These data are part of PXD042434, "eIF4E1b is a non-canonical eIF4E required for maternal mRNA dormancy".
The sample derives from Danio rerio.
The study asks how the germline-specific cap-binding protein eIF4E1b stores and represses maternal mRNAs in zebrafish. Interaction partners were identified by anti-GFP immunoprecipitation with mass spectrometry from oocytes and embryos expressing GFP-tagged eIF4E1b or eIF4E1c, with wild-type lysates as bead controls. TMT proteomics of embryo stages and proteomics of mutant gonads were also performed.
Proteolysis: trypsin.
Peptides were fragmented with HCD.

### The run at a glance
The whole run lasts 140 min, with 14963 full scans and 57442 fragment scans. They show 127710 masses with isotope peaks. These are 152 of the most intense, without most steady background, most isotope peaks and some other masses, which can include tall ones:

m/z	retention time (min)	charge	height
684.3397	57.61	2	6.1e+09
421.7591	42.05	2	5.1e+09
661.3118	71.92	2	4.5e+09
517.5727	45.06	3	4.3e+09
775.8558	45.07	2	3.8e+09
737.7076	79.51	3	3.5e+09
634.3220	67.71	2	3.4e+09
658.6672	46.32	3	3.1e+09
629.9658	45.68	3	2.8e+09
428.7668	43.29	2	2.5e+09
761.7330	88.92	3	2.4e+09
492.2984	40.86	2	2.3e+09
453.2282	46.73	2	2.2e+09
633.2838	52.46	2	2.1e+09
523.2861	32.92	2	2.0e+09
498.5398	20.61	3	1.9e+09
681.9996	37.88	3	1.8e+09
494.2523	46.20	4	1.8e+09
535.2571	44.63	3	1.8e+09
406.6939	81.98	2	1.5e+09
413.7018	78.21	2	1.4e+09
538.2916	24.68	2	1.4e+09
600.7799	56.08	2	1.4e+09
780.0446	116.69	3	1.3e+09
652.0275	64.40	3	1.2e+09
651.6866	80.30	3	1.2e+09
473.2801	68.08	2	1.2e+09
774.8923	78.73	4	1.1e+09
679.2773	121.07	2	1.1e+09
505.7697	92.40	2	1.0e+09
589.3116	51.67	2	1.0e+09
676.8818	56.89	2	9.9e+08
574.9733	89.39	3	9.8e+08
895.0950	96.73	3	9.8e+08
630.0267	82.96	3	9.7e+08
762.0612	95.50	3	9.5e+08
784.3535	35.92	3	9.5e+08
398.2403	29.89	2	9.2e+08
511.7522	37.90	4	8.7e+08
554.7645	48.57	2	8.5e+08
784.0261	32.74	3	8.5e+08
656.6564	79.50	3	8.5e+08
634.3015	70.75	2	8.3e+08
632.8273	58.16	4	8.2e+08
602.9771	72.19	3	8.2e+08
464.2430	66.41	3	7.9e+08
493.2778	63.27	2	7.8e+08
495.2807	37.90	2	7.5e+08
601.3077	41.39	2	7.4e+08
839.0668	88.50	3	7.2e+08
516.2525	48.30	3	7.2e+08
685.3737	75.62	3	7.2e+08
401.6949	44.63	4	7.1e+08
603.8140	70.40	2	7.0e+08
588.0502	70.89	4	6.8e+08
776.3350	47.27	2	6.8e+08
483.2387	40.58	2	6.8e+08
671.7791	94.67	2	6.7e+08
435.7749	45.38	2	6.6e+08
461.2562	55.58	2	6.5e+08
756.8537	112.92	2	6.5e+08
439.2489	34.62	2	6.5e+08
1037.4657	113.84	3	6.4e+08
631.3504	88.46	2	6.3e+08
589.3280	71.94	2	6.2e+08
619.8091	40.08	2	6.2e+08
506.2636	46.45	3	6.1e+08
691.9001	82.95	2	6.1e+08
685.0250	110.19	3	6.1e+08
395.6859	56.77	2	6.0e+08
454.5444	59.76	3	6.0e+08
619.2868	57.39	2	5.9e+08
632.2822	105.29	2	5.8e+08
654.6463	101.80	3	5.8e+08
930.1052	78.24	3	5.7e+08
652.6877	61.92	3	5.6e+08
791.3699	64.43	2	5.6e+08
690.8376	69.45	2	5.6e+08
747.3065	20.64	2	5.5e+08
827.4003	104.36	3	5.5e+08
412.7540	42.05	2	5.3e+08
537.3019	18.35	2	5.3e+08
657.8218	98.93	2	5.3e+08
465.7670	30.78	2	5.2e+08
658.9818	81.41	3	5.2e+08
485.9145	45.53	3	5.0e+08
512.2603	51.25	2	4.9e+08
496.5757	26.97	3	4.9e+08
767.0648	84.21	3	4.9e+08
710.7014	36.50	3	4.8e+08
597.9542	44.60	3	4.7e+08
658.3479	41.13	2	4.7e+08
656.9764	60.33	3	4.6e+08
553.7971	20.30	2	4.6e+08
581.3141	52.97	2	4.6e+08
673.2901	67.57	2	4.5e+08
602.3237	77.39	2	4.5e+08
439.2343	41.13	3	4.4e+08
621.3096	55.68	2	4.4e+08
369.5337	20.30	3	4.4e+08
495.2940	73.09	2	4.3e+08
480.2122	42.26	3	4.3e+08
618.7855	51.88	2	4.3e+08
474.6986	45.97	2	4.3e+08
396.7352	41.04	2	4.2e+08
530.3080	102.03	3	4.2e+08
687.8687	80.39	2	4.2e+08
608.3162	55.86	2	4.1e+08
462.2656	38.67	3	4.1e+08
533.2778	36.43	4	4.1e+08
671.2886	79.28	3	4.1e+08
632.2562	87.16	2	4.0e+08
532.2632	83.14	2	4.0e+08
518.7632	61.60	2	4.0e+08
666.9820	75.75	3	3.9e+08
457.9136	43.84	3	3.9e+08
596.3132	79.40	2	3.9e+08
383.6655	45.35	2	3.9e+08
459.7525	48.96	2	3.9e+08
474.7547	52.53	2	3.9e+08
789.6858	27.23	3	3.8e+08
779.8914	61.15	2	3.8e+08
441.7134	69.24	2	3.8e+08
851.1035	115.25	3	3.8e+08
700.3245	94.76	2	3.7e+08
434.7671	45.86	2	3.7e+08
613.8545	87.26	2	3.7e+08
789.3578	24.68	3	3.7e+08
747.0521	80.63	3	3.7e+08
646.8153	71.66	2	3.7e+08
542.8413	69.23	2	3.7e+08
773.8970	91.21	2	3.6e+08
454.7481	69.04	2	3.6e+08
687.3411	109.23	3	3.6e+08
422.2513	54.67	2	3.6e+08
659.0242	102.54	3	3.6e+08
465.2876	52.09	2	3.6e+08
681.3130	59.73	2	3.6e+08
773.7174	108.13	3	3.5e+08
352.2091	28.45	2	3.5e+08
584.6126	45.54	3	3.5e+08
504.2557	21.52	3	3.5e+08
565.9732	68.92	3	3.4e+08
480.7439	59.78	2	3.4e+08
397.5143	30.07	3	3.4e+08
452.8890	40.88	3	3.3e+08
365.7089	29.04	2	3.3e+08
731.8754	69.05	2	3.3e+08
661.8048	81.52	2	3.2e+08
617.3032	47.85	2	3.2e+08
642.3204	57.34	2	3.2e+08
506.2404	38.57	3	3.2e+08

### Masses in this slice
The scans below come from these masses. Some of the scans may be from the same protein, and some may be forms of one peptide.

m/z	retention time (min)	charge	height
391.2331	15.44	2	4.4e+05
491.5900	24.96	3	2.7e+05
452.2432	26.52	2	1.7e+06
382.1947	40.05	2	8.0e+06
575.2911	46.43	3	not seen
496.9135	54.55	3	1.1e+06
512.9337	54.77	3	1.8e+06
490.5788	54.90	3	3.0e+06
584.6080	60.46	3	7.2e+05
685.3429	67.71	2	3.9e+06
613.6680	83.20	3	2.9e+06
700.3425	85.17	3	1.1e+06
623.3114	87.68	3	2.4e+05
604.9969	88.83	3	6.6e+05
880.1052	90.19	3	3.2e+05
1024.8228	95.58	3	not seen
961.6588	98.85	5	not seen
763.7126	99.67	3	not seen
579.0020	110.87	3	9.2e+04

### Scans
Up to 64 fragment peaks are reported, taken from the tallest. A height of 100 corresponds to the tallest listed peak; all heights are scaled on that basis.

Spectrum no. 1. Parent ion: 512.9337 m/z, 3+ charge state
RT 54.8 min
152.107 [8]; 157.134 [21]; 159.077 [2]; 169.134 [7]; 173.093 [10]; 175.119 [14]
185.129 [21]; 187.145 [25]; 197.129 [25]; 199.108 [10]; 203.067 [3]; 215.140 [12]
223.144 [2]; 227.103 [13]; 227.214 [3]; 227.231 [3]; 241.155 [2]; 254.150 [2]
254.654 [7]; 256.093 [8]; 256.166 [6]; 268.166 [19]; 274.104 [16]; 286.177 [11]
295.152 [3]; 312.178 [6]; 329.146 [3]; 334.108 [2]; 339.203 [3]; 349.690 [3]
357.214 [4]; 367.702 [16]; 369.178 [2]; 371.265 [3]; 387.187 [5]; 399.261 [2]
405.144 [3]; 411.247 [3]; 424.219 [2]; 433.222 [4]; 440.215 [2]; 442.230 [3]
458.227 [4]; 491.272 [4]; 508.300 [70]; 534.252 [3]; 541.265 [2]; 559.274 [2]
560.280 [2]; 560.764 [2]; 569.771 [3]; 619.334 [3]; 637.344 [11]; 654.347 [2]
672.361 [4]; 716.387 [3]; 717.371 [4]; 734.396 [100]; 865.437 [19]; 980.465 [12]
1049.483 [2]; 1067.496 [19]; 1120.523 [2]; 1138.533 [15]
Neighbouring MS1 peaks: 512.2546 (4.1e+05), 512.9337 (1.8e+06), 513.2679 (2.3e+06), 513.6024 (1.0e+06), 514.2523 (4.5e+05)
Proposed peptides:
1) LTALASDMPEPVHR | 99%
From: Nuclear pore complex protein Nup133 (nup133, F1QNV4)
Ions assigned: internal AL-CO at 157.134, internal AS at 159.077, internal TA at 173.093, y1 at 175.119, internal AL at 185.129, a2 at 187.145, b2-H2O at 197.129, internal PE-CO at 199.108, internal SD at 203.067, b2 at 215.140, internal PE at 227.103, y4 2+ at 254.654, internal ASD-H2O at 256.093, internal ALA at 256.166, b3-H2O at 268.166, internal ASD at 274.104, b3 at 286.177, y2-NH3 at 295.152, y2 at 312.178, internal SDM at 334.108, internal TALA at 357.214, y6 2+ at 367.702, a4 at 371.265, internal LASD at 387.187, b4 at 399.261, internal ASDM at 405.144, y3 at 411.247, y7-H2O 2+ at 424.219, y7 2+ at 433.222, y4-NH3 at 491.272, y4 at 508.300, y9 2+ at 534.252, internal PEPVH at 560.280, y10-H2O 2+ at 560.764, y10 2+ at 569.771, y5-H2O at 619.334, y5 at 637.344, b7-H2O at 654.347, b7 at 672.361, y6-H2O at 716.387, y6-NH3 at 717.371, y6 at 734.396, y7 at 865.437, y8 at 980.465, y9-H2O at 1049.483, y9 at 1067.496, y10-H2O at 1120.523, y10 at 1138.533

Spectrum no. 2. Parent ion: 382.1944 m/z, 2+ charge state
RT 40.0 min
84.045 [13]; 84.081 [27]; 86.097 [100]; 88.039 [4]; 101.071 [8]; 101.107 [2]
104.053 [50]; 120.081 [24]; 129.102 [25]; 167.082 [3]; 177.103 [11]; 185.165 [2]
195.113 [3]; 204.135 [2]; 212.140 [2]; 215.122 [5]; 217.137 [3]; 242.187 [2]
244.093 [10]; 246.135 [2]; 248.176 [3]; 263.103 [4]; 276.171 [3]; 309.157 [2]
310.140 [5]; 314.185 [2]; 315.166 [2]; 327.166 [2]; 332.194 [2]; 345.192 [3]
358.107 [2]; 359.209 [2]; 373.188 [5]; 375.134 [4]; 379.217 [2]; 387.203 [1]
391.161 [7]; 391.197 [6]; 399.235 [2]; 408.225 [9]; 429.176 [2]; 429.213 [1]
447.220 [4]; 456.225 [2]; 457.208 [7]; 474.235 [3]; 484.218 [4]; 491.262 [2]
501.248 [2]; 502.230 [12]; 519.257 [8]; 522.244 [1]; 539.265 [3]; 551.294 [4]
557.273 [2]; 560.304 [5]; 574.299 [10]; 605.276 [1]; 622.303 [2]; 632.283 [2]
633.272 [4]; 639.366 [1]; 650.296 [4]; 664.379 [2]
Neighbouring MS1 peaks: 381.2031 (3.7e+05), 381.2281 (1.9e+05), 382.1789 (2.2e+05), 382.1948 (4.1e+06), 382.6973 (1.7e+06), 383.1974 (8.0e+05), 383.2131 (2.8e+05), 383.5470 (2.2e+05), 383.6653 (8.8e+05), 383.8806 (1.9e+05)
Proposed peptides: not identified

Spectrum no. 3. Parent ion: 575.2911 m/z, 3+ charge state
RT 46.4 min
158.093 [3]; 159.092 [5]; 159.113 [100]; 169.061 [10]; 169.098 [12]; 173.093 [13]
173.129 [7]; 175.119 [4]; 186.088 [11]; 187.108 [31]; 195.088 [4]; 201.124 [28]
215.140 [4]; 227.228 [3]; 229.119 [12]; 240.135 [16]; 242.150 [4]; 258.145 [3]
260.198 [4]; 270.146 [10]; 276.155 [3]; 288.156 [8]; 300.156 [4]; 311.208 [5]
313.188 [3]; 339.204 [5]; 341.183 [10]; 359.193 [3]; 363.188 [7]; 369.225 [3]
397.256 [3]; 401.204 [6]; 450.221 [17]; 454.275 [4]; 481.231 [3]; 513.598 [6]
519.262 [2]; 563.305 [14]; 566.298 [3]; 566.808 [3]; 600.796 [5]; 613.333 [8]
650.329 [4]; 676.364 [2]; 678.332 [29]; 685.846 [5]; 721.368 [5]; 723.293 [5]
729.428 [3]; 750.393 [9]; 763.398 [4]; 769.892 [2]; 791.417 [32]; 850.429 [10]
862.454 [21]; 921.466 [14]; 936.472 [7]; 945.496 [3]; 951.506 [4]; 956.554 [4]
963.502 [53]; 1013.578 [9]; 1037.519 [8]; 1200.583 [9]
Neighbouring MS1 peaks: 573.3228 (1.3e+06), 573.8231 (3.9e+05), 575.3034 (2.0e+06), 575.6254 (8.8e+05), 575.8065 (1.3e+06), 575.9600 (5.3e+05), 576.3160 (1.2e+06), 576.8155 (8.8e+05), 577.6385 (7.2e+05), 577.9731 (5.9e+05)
Proposed peptides:
1) ANPAAVYTWHSEHLK | 99%
From: Vascular cell adhesion protein 1 isoform X1 (si:ch211-74m13.1, A0AB32TNT1)
Ions assigned: a2 at 158.093, immonium W at 159.092, b2-NH3 at 169.061, b2 at 186.088, y2 at 260.198, y3 at 397.256, y13 3+ at 513.598, y8 2+ at 519.262, y9 2+ at 600.796, y5 at 613.333, y10 2+ at 650.329, y11 2+ at 685.846, y12 2+ at 721.368, y6 at 750.393, y13 2+ at 769.892, y7 at 936.472, y8 at 1037.519, y9 at 1200.583

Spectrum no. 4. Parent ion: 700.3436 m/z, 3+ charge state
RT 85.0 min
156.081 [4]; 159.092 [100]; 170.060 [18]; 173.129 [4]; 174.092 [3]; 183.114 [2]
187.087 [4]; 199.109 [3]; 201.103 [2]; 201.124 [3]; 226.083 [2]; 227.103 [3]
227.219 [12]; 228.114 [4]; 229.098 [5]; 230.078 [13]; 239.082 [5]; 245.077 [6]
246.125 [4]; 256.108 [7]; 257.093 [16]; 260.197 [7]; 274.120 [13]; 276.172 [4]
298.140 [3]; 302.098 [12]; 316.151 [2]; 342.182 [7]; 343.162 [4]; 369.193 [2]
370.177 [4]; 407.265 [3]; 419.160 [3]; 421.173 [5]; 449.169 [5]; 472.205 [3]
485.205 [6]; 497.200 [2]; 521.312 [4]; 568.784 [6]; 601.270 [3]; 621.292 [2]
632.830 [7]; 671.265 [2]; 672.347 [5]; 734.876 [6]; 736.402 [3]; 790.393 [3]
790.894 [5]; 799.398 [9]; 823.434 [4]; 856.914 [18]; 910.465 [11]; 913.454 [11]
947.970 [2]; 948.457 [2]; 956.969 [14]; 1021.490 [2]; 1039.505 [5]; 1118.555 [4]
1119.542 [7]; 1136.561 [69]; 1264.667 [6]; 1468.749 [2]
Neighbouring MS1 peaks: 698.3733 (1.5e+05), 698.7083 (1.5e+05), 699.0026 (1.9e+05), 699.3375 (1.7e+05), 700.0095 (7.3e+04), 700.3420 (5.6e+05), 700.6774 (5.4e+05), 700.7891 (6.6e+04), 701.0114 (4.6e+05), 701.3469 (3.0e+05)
Proposed peptides:
1) WSIDEGFKPESSSQNFLK | 99%
From: Putative helicase mov-10-B.1 (mov10b.1, Q1LXK4)
Ions assigned: immonium W at 159.092, internal SI-CO at 173.129, internal SI-H2O at 183.114, internal PE-CO at 199.109, internal SI at 201.124, internal PE at 227.103, internal DE at 245.077, a2 at 246.125, b2-H2O at 256.108, y2 at 260.197, b2 at 274.120, internal FK at 276.172, internal SID-H2O at 298.140, internal DEG at 302.098, internal SID at 316.151, b3-H2O at 369.193, y3 at 407.265, internal DEGF at 449.169, y4 at 521.312, y10 2+ at 568.784, y11 2+ at 632.830, y13 2+ at 734.876, y6 at 736.402, y14-H2O 2+ at 790.393, y14-H2O 2+ 13C at 790.894, y14 2+ at 799.398, y7 at 823.434, y15 2+ at 856.914, y8 at 910.465, y16 2+ at 913.454, y17-H2O 2+ at 947.970, y17-NH3 2+ at 948.457, y17 2+ at 956.969, y9-H2O at 1021.490, y9 at 1039.505, y10-H2O at 1118.555, y10-NH3 at 1119.542, y10 at 1136.561, y11 at 1264.667, y13 at 1468.749

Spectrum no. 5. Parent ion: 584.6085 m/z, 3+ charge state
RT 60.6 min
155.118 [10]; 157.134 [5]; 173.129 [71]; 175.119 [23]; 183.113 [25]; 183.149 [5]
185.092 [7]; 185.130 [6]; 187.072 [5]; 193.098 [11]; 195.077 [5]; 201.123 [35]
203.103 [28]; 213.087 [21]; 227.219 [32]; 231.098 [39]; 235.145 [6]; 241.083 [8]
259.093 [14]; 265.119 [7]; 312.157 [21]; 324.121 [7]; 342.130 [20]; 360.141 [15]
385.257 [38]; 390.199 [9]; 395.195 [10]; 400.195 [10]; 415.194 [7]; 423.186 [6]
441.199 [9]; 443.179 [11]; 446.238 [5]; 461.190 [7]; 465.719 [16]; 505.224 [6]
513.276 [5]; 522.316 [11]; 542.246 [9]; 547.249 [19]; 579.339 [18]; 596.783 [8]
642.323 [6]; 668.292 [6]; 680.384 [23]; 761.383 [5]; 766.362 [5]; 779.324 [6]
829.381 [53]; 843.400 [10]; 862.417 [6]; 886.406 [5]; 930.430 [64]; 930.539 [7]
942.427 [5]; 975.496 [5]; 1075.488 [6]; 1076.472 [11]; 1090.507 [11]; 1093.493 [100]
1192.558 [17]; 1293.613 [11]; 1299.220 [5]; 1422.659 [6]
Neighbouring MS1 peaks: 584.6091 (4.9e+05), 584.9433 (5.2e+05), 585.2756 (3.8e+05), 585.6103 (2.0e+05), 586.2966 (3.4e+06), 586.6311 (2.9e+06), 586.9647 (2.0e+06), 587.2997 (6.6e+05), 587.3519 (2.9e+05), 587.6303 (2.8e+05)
Proposed peptides:
1) VTEETVYTC[+45.9877]TGHPLR | 90%
From: Activator 1 subunit 5 (rfc5, Q6DRK4)
Ions assigned: a2 at 173.129, y1 at 175.119, b2-H2O at 183.113, b2 at 201.123, internal TE-CO at 203.103, internal TE-H2O at 213.087, internal TE at 231.098, internal EE-H2O at 241.083, internal EE at 259.093, internal YT at 265.119, b3-H2O at 312.157, internal TEE-H2O at 342.130, internal TEE at 360.141, y3 at 385.257, y7 2+ at 415.194, b4-H2O at 441.199, internal TEET at 461.190, y8 2+ at 465.719, y4 at 522.316, b5-H2O at 542.246, y9 2+ at 547.249, y5 at 579.339, y10 2+ at 596.783, y6 at 680.384, y7 at 829.381, y8 at 930.430, y9-H2O at 1075.488, y9-NH3 at 1076.472, y9 at 1093.493, y10 at 1192.558, y11 at 1293.613, y12 at 1422.659

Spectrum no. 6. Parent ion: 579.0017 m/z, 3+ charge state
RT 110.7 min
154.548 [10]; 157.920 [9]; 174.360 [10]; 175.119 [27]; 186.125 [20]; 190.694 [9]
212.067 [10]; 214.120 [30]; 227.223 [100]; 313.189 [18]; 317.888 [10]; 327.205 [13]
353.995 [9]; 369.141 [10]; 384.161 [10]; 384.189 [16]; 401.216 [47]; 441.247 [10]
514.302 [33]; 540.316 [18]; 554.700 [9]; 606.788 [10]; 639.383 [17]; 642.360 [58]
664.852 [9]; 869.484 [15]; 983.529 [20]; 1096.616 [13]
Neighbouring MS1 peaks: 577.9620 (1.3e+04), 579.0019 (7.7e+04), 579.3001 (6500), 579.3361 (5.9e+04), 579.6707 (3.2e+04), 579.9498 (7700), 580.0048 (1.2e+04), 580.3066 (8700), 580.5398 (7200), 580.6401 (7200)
Proposed peptides:
1) VNVLNVLNNLQIPER | 99%
From: Putative GTP-binding protein 6 (gtpbp6, A0A8M3B3J4)
Ions assigned: y1 at 175.119, a2 at 186.125, b2 at 214.120, b3 at 313.189, internal NVL at 327.205, y3-NH3 at 384.189, y3 at 401.216, internal NVLN at 441.247, y4 at 514.302, b5 at 540.316, b6 at 639.383, y5 at 642.360, y7 at 869.484, y8 at 983.529, y9 at 1096.616

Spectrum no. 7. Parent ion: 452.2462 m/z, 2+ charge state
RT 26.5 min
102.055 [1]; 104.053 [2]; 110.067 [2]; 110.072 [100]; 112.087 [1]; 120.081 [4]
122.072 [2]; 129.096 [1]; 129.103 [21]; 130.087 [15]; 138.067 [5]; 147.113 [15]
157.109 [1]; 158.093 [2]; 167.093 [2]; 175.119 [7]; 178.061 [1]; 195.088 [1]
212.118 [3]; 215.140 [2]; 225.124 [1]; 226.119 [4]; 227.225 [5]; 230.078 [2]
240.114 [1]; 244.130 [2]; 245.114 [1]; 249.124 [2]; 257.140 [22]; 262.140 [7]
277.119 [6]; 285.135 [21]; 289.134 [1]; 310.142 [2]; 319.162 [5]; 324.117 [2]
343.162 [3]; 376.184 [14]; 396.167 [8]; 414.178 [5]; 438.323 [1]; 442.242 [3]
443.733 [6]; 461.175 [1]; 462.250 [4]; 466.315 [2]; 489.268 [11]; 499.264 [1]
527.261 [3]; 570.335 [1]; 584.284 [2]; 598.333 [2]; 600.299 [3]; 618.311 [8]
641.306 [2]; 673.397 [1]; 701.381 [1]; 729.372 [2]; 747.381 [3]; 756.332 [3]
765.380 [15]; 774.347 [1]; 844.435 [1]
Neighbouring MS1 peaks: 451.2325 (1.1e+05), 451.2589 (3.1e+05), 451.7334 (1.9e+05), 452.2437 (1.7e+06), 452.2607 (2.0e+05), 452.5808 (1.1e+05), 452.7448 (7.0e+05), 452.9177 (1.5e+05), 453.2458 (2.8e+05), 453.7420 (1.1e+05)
Proposed peptides:
1) RGIDGVMR | 70%
From: Phosphatidylinositol-binding clathrin assembly protein (si:ch211-200p22.4, A0AB32TVT4), if the peptide is right
Ions assigned: immonium M at 104.053, immonium R-NH3 at 112.087, y1-H2O at 157.109, y1-NH3 at 158.093, y1 at 175.119, y2-NH3 at 289.134, b4 at 442.242, precursor-NH3 2+ at 443.733, y4 at 462.250, b5 at 499.264, a6 at 570.335, b6 at 598.333, a7 at 701.381, b7 at 729.372, y7 at 747.381
Further peaks fit a co-eluting peptide: HFELGGDK/2 at m/z 451.72, with y1 at 147.113, y2 at 262.140, b2 at 285.135, y3 at 319.162, y4 at 376.184, b3 at 414.178, y5 at 489.268, b4 at 527.261, b5 at 584.284, y6 at 618.311, b6 at 641.306, b7 at 756.332, y7 at 765.380

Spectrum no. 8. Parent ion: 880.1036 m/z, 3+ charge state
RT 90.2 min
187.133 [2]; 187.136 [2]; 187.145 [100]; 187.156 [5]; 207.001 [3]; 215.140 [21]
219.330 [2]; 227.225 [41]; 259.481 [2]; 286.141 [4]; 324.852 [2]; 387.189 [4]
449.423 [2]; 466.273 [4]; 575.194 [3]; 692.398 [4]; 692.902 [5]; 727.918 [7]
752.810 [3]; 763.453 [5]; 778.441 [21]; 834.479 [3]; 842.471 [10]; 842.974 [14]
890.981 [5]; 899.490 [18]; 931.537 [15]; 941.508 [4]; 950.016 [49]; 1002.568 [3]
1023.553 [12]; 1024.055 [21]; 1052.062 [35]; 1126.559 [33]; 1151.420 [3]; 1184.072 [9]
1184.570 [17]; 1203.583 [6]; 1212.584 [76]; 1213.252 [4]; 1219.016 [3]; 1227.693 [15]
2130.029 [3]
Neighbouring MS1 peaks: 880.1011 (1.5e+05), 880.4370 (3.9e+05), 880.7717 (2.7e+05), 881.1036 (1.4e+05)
Proposed peptides:
1) TLGDC[+45.9877]GFTNQTARPQAPATVGLAFR | 90%
From: Elongin-B (elob, F1QF30)
Ions assigned: a2 at 187.145, b2 at 215.140, internal LGD at 286.141, b4 at 387.189, y9 2+ at 466.273, b6-H2O at 575.194, y13 2+ at 692.398, y13 2+ 13C at 692.902, y14 2+ at 727.918, y7 at 763.453, y15 2+ at 778.441, y8 at 834.479, y16 2+ at 842.471, y16 2+ 13C at 842.974, y17-NH3 2+ at 890.981, y17 2+ at 899.490, y9 at 931.537, y18-NH3 2+ at 941.508, y18 2+ at 950.016, y10 at 1002.568, y19 2+ at 1023.553, y19 2+ 13C at 1024.055, y20 2+ at 1052.062, y21 2+ at 1126.559, y22 2+ at 1184.072, y22 2+ 13C at 1184.570, y23-H2O 2+ at 1203.583, y23 2+ at 1212.584, y12 at 1227.693

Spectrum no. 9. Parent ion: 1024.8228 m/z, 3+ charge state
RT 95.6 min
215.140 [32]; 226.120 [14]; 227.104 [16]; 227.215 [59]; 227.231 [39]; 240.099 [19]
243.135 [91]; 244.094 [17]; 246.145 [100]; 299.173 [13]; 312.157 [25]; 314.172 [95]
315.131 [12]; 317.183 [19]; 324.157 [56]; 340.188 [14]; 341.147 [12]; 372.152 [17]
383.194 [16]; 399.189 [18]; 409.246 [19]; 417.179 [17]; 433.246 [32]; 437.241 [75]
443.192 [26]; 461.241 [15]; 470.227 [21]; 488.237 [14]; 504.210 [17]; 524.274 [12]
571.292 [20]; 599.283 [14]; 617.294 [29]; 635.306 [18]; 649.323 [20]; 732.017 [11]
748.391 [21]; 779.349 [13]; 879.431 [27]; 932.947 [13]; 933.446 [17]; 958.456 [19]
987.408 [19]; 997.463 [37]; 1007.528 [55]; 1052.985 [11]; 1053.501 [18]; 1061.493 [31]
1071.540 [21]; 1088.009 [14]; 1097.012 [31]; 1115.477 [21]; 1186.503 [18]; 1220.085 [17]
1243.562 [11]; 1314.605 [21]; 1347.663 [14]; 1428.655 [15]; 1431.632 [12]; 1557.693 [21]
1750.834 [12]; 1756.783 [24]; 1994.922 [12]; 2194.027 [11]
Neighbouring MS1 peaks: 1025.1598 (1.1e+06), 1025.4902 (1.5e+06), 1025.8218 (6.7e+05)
Proposed peptides:
1) IEAFSSPPELPDVMKPQDSGSTANEQAVQ | 90%
From: Elongin-B (elob, F1QF30)
Ions assigned: a2 at 215.140, b2 at 243.135, y2 at 246.145, y3-H2O at 299.173, internal PDV at 312.157, b3 at 314.172, internal ANE at 315.131, y3 at 317.183, internal PPE at 324.157, internal PEL at 340.188, internal PQD at 341.147, internal NEQ at 372.152, a4 at 433.246, internal PPEL at 437.241, internal ANEQ at 443.192, b4 at 461.241, internal PDVMK at 571.292, b6-H2O at 617.294, b6 at 635.306, internal PPELPD at 649.323, b9 at 958.456, b10 at 1071.540, b25 2+ at 1314.605, y14 at 1431.632

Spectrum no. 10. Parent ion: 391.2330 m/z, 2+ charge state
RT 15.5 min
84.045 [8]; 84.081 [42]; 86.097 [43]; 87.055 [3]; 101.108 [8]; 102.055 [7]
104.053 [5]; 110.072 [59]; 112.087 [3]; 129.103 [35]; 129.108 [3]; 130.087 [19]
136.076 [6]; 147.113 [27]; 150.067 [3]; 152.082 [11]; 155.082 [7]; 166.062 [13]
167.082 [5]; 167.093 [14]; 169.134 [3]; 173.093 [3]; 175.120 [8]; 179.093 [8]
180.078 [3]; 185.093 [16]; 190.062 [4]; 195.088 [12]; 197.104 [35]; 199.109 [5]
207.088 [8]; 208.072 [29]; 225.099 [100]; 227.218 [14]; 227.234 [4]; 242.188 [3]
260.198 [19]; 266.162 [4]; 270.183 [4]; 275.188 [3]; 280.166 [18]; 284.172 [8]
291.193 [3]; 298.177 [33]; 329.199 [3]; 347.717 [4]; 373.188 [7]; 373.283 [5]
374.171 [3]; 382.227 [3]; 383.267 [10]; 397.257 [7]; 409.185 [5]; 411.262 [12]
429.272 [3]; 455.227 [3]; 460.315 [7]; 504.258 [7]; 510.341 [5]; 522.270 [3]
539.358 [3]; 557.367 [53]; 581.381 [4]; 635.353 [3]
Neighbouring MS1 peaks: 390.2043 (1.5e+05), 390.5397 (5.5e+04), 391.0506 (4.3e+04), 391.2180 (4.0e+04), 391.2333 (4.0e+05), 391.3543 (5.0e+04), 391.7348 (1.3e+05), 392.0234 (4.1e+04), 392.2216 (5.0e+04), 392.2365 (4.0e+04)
Proposed peptides:
1) SHPSILK | 99%
From: Putative helicase mov-10-B.1 (mov10b.1, Q1LXK4)
Ions assigned: immonium K-NH3 at 84.081, immonium L/I at 86.097, immonium K at 101.108, immonium H at 110.072, y1-H2O at 129.103, y1-NH3 at 130.087, y1 at 147.113, internal PS-H2O at 167.082, internal PS at 185.093, a2 at 197.104, b2-H2O at 207.088, b2 at 225.099, y2-H2O at 242.188, y2 at 260.198, y5-H2O 2+ at 270.183, internal PSI-H2O at 280.166, internal PSI at 298.177, y6 2+ at 347.717, y3 at 373.283, precursor-H2O 2+ at 382.227, b4 at 409.185, internal PSIL at 411.262, y4 at 460.315, b5-H2O at 504.258, b5 at 522.270, y5-H2O at 539.358, y5 at 557.367, b6 at 635.353

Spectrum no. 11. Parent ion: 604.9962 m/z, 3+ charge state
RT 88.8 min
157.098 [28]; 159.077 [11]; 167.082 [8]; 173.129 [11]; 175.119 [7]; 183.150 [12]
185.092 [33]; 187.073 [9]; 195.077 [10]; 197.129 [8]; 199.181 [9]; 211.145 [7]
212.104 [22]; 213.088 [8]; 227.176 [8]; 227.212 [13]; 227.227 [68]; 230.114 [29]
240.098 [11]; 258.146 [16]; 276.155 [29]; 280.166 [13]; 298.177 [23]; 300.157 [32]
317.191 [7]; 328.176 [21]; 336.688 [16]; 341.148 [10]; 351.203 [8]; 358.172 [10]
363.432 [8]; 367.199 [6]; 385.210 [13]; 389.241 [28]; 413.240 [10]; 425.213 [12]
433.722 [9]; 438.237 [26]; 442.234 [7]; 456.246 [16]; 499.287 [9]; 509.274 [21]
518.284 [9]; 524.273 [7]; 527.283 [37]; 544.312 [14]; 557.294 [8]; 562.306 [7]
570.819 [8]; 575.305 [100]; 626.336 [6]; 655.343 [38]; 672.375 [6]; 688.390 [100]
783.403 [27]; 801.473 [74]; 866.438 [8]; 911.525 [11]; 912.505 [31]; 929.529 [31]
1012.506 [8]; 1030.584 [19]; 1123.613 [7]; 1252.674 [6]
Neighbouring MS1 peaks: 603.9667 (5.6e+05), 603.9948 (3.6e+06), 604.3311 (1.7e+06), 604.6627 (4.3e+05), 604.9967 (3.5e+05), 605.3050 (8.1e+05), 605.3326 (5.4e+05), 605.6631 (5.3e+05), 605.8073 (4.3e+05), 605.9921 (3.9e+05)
Proposed peptides:
1) SPLSAAQQTQLLGELEK | 95%
From: CCR4-NOT transcription complex subunit 11 (cnot11, A4QP78)
Ions assigned: a2 at 157.098, internal SA at 159.077, b2-H2O at 167.082, internal PL-CO at 183.150, b2 at 185.092, internal GE at 187.073, internal LL-CO at 199.181, internal PL at 211.145, internal QT-H2O at 212.104, internal LL at 227.176, internal QT at 230.114, y2-H2O at 258.146, y2 at 276.155, b3-H2O at 280.166, b3 at 298.177, internal LGE at 300.157, internal QQT at 358.172, b4-H2O at 367.199, b4 at 385.210, y3 at 389.241, internal LLGE at 413.240, b5-H2O at 438.237, b5 at 456.246, a6 at 499.287, b6-H2O at 509.274, y4 at 518.284, b6 at 527.283, y5-H2O at 557.294, y10-H2O 2+ at 570.819, y5 at 575.305, b7 at 655.343, y6 at 688.390, b8 at 783.403, y7 at 801.473, b9-H2O at 866.438, y8-H2O at 911.525, y8-NH3 at 912.505, y8 at 929.529, b10 at 1012.506, y9 at 1030.584

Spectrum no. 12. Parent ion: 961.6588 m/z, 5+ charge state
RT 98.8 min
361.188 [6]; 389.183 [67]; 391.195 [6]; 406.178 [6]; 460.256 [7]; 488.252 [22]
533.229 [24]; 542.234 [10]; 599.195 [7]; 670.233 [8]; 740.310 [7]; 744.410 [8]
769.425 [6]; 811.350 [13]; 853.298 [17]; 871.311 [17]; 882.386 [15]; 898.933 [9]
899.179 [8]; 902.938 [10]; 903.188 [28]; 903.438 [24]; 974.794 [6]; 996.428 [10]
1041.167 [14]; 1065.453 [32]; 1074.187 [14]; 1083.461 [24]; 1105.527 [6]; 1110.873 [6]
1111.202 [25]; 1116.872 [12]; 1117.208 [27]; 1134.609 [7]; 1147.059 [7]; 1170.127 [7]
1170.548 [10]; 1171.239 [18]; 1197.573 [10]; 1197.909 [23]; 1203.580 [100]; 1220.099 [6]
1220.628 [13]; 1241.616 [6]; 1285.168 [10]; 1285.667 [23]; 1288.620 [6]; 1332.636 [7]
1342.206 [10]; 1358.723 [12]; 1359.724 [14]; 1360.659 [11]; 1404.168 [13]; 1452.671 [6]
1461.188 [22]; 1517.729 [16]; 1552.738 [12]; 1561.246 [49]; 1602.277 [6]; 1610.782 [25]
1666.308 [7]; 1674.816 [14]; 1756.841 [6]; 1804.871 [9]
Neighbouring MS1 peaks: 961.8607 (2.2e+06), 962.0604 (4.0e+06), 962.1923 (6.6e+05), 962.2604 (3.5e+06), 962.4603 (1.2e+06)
Proposed peptides: unidentified

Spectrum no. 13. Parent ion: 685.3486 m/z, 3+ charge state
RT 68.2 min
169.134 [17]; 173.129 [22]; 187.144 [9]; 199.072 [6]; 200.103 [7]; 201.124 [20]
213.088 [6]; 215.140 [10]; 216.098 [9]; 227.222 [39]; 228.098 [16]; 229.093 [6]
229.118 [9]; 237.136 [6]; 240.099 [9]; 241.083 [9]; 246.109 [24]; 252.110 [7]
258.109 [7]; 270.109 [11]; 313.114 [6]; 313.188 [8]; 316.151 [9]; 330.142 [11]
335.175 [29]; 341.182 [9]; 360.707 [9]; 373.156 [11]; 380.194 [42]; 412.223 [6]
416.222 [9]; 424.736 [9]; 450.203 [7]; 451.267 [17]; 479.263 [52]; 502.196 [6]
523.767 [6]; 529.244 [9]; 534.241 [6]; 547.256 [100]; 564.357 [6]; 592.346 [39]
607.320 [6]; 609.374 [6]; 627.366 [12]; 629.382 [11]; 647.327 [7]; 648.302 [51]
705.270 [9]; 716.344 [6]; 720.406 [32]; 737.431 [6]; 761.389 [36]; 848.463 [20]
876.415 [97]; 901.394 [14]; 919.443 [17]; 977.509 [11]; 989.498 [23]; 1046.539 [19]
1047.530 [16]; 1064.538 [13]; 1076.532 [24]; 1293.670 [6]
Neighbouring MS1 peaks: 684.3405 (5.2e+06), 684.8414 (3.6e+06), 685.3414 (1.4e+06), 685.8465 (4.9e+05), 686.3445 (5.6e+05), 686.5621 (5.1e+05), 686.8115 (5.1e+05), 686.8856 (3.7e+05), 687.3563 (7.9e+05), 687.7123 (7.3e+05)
Proposed peptides:
1) LEHVIQQESIDITPDGMK with an M+1 precursor | 99%
From: Activator 1 subunit 5 (rfc5, Q6DRK4)
Ions assigned: internal SI-CO at 173.129, internal SI at 201.124, internal PD at 213.088, a2 at 215.140, internal ID at 229.118, internal HV at 237.136, internal QE-H2O at 240.099, internal QE at 258.109, internal PDG at 270.109, internal SID at 316.151, y3 at 335.175, b6 2+ at 360.707, b3 at 380.194, b7-NH3 2+ at 416.222, b7 2+ at 424.736, y4 at 450.203, a4 at 451.267, b4 at 479.263, b9-H2O 2+ at 523.767, y5-H2O at 529.244, y5 at 547.256, b5 at 592.346, y6 at 648.302, b6 at 720.406, y7 at 761.389, b7 at 848.463, y8 at 876.415, b8 at 977.509, y9 at 989.498, b9 at 1064.538, y10 at 1076.532

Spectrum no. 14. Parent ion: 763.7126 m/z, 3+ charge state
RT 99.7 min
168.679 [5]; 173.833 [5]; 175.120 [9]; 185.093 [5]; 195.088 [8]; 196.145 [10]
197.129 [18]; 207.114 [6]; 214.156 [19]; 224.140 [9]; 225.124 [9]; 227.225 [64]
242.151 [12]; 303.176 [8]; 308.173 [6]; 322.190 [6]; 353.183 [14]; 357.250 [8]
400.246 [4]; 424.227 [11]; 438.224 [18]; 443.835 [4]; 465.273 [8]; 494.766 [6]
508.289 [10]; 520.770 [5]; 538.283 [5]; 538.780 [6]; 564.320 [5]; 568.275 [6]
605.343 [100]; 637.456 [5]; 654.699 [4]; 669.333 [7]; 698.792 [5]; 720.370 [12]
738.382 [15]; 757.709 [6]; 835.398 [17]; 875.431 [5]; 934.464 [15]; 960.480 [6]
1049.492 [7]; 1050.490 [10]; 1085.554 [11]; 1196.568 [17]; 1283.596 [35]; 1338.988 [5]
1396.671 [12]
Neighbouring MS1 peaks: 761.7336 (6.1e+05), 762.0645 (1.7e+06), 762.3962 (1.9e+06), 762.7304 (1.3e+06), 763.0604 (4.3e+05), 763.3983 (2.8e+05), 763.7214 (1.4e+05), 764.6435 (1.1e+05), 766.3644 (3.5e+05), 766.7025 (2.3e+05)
Proposed peptides:
1) QLQTDLGHLSFN(+0.98)VDDPSVFR | 99%
From: Poly [ADP-ribose] polymerase (parp14rs1, B0UYL3)
Ions assigned: y1 at 175.120, internal PS at 185.093, internal GH at 195.088, a2 at 214.156, b2-H2O at 224.140, b2-NH3 at 225.124, b2 at 242.151, y5 2+ at 303.176, internal LGH at 308.173, y2 at 322.190, b3-NH3 at 353.183, b8-H2O 2+ at 438.224, b9-H2O 2+ at 494.766, y4 at 508.289, b10-H2O 2+ at 538.283, b10-NH3 2+ at 538.780, b5-H2O at 568.275, y5 at 605.343, b12-H2O 2+ at 669.333, y6 at 720.370, b7-H2O at 738.382, precursor-H2O 3+ at 757.709, y7 at 835.398, y8 at 934.464, y9 at 1049.492, y10 at 1196.568, y11 at 1283.596, y12 at 1396.671

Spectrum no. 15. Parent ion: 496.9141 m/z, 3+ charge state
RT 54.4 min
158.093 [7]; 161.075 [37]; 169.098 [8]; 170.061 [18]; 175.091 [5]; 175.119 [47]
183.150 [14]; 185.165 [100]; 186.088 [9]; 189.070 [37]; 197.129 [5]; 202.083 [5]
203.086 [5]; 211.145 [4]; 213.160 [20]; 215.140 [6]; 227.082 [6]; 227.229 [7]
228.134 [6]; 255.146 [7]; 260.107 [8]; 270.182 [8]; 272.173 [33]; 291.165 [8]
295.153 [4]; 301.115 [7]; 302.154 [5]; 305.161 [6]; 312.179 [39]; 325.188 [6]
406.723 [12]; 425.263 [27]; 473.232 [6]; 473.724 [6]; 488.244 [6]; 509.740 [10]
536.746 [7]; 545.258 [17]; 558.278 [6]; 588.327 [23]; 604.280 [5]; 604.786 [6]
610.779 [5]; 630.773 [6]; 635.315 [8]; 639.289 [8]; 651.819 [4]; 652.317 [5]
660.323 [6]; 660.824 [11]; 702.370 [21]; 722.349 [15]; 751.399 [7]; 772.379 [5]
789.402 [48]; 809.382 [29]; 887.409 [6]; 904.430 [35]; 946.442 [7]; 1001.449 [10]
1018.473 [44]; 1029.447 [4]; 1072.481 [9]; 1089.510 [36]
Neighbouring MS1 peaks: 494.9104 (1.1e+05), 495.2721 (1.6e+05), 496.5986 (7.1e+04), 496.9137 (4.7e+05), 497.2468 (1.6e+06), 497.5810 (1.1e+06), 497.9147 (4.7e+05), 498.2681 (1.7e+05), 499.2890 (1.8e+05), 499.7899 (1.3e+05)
Proposed peptides:
1) APLNFHSSFSEPR | 99%
From: ADP-dependent glucokinase isoform X1 (adpgk, A0AC58IVE4)
Ions assigned: y1-NH3 at 158.093, b2 at 169.098, y1 at 175.119, y2-NH3 at 255.146, y2 at 272.173, internal PLN at 325.188, y12 3+ at 473.232, y8 2+ at 473.724, y4 at 488.244, y10 2+ at 604.280, y10 2+ 13C at 604.786, y5 at 635.315, y11-H2O 2+ at 651.819, y11-H2O 2+ 13C at 652.317, y11 2+ at 660.824, y6 at 722.349, y7 at 809.382, y8 at 946.442

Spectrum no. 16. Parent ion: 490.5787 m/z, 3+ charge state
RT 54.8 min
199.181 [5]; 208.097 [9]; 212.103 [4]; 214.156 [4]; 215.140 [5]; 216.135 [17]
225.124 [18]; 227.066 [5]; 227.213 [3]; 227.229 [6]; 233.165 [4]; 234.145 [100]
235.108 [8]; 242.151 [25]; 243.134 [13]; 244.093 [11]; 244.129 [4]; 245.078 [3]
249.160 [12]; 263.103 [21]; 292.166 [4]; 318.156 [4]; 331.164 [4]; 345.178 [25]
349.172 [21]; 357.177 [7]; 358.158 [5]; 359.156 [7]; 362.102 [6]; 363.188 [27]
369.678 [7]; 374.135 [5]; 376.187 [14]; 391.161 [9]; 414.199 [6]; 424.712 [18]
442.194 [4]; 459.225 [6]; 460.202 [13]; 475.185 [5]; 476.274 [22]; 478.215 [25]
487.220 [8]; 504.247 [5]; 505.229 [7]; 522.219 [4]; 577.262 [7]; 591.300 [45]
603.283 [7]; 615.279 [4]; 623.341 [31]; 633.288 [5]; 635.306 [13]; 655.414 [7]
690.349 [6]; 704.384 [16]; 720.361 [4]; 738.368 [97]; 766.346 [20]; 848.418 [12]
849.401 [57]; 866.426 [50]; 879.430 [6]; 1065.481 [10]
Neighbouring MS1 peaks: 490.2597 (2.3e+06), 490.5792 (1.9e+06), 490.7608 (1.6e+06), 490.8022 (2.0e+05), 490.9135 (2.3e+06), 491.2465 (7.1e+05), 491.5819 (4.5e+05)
Proposed peptides:
1) LYKDDMLLEDSK | 99%
From: Elongin-B (elob, F1QF30)
Ions assigned: y2-H2O at 216.135, y2 at 234.145, a2 at 249.160, b5 2+ at 318.156, y3-H2O at 331.164, y3 at 349.172, internal KDD at 359.156, internal DDM at 362.102, y4-H2O at 460.202, internal DDML at 475.185, y4 at 478.215, internal YKDD at 522.219, y5 at 591.300, b5 at 635.306, y6 at 704.384, b6 at 766.346, b7 at 879.430, y9 at 1065.481

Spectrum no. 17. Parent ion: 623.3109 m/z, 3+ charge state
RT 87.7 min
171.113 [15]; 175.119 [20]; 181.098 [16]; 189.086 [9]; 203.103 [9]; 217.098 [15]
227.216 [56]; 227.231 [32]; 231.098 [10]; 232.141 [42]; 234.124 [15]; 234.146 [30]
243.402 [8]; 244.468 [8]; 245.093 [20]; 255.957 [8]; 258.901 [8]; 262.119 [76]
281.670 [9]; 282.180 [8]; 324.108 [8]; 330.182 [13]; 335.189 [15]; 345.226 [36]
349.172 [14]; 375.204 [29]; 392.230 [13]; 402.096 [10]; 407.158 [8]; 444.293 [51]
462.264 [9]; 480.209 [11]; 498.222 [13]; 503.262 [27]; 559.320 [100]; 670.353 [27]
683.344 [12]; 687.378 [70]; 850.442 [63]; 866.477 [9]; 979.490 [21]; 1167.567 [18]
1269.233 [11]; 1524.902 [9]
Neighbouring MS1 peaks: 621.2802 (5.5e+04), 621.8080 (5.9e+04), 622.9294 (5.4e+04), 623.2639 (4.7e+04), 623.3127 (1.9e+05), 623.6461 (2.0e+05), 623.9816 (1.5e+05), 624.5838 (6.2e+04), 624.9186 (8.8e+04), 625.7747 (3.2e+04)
Proposed peptides:
1) FNLQPTSTEYQDVLGR | 99%
From: Poly [ADP-ribose] polymerase (parp14rs1, B0UYL3)
Ions assigned: internal LG at 171.113, y1 at 175.119, internal TS at 189.086, internal TE-CO at 203.103, internal TE at 231.098, y2 at 232.141, a2 at 234.124, b2-NH3 at 245.093, b2 at 262.119, y6-H2O 2+ at 335.189, y3 at 345.226, b3 at 375.204, internal YQD at 407.158, y4 at 444.293, b4 at 503.262, y5 at 559.320, y6-NH3 at 670.353, y12 2+ at 683.344, y6 at 687.378, y7 at 850.442, y8 at 979.490, y10 at 1167.567

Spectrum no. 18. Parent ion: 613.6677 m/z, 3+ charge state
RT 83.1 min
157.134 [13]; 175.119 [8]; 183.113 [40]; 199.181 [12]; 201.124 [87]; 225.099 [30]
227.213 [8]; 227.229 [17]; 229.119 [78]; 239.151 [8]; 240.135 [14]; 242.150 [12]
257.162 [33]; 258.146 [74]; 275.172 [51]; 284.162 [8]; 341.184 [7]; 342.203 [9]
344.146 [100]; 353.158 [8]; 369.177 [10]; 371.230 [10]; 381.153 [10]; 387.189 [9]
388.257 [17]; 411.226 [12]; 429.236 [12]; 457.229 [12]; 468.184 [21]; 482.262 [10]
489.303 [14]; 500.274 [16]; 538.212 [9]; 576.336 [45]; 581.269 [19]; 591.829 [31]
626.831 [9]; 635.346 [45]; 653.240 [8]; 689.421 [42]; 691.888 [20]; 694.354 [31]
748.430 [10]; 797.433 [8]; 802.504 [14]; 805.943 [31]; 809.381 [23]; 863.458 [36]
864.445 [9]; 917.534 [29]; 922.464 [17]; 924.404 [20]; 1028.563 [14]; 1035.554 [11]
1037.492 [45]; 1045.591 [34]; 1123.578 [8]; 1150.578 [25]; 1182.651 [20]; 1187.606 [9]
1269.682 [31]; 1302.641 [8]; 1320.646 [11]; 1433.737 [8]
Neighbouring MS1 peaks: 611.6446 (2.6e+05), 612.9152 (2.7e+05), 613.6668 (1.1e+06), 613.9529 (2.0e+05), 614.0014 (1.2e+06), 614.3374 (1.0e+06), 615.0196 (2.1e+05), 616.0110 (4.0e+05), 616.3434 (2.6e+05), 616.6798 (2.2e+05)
Proposed peptides:
1) LDDLISHQDILSTIQK | 99%
From: Activator 1 subunit 5 (rfc5, Q6DRK4)
Ions assigned: a2 at 201.124, internal SH at 225.099, b2 at 229.119, internal IQ at 242.150, y2-H2O at 257.162, y2-NH3 at 258.146, y2 at 275.172, internal DLI at 342.203, b3 at 344.146, internal SHQ at 353.158, y3-NH3 at 371.230, internal HQD at 381.153, y3 at 388.257, a4 at 429.236, b4 at 457.229, internal SHQD at 468.184, y4 at 489.303, y5 at 576.336, y10 2+ at 591.829, y11-NH3 2+ at 626.831, y11 2+ at 635.346, y6 at 689.421, y12 2+ at 691.888, y13 2+ at 748.430, y14-NH3 2+ at 797.433, y7 at 802.504, y14 2+ at 805.943, y15 2+ at 863.458, y8 at 917.534, b8 at 922.464, y9-NH3 at 1028.563, b9 at 1037.492, y9 at 1045.591, b10 at 1150.578, y10 at 1182.651, y11 at 1269.682, b13-H2O at 1433.737

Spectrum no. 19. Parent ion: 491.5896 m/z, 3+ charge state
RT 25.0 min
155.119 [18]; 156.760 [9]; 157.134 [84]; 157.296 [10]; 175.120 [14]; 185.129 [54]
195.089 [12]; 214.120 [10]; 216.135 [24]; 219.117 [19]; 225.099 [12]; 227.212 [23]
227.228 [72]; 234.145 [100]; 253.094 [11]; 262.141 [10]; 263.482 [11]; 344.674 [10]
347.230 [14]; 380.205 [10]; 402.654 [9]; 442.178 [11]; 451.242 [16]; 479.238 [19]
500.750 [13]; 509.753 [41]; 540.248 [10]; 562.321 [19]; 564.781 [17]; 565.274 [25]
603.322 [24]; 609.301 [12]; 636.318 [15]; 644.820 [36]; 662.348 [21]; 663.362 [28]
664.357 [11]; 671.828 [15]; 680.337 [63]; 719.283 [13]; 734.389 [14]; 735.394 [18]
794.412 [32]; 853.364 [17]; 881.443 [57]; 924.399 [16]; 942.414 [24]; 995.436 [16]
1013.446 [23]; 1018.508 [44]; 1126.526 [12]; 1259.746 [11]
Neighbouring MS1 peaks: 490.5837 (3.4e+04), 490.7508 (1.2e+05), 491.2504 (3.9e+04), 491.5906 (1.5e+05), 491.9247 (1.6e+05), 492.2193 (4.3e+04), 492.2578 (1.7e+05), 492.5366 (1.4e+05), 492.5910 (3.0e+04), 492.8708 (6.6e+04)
Proposed peptides:
1) IAAAQHSMTGSAISK | 99%
From: Phosphatidylinositol-binding clathrin assembly protein (si:ch211-200p22.4, A0AB32TVT4)
Ions assigned: a2 at 157.134, b2 at 185.129, internal AAA at 214.120, y2-H2O at 216.135, internal HS at 225.099, y2 at 234.145, y3 at 347.230, y10-H2O 2+ at 500.750, y10 2+ at 509.753, y6 at 562.321, y11-H2O 2+ at 564.781, y11-NH3 2+ at 565.274, y12 2+ at 609.301, y13 2+ at 644.820, y7 at 663.362, y14-NH3 2+ at 671.828, y14 2+ at 680.337, y8 at 794.412, y9 at 881.443, y10 at 1018.508, b12 at 1126.526

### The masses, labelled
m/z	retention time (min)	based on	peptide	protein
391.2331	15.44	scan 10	SHPSILK	mov10b.1
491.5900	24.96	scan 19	IAAAQHSMTGSAISK	si:ch211-200p22.4
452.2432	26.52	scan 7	RGIDGVMR (uncertain)	si:ch211-200p22.4, if the peptide is right
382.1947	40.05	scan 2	no label	-
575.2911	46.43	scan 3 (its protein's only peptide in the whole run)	ANPAAVYTWHSEHLK	si:ch211-74m13.1 (rests on one peptide)
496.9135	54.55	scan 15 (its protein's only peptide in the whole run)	APLNFHSSFSEPR	adpgk (rests on one peptide)
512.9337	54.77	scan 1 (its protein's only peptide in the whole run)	LTALASDMPEPVHR	nup133 (rests on one peptide)
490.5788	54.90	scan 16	LYKDDMLLEDSK	elob
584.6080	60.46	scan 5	VTEETVYTC[+45.9877]TGHPLR	rfc5
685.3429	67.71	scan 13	LEHVIQQESIDITPDGMK with an M+1 precursor	rfc5
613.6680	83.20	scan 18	LDDLISHQDILSTIQK	rfc5
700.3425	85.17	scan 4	WSIDEGFKPESSSQNFLK	mov10b.1
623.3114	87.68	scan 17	FNLQPTSTEYQDVLGR	parp14rs1
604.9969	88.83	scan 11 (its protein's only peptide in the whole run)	SPLSAAQQTQLLGELEK	cnot11 (rests on one peptide)
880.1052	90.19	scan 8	TLGDC[+45.9877]GFTNQTARPQAPATVGLAFR	elob
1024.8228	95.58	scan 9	IEAFSSPPELPDVMKPQDSGSTANEQAVQ	elob
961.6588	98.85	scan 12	no label	-
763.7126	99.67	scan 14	QLQTDLGHLSFN(+0.98)VDDPSVFR	parp14rs1
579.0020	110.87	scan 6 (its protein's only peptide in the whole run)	VNVLNVLNNLQIPER	gtpbp6 (rests on one peptide)

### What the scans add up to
- Scans 4 and 10: 2 peptides of Putative helicase mov-10-B.1 (mov10b.1, Q1LXK4). These scans cover residues 302-319 and 756-762 of its 1013 residues.
- Scans 5, 13 and 18: 3 peptides of Activator 1 subunit 5 (rfc5, Q6DRK4). These scans cover residues 25-40, 180-197 and 224-238 of its 334 residues.
- Scans 8, 9 and 16: 3 peptides of Elongin-B (elob, F1QF30). These scans cover residues 44-80 and 91-119 of its 119 residues.
- Scans 14 and 17: 2 peptides of Poly [ADP-ribose] polymerase (parp14rs1, B0UYL3). These scans cover residues 577-596 and 1633-1648 of its 1810 residues.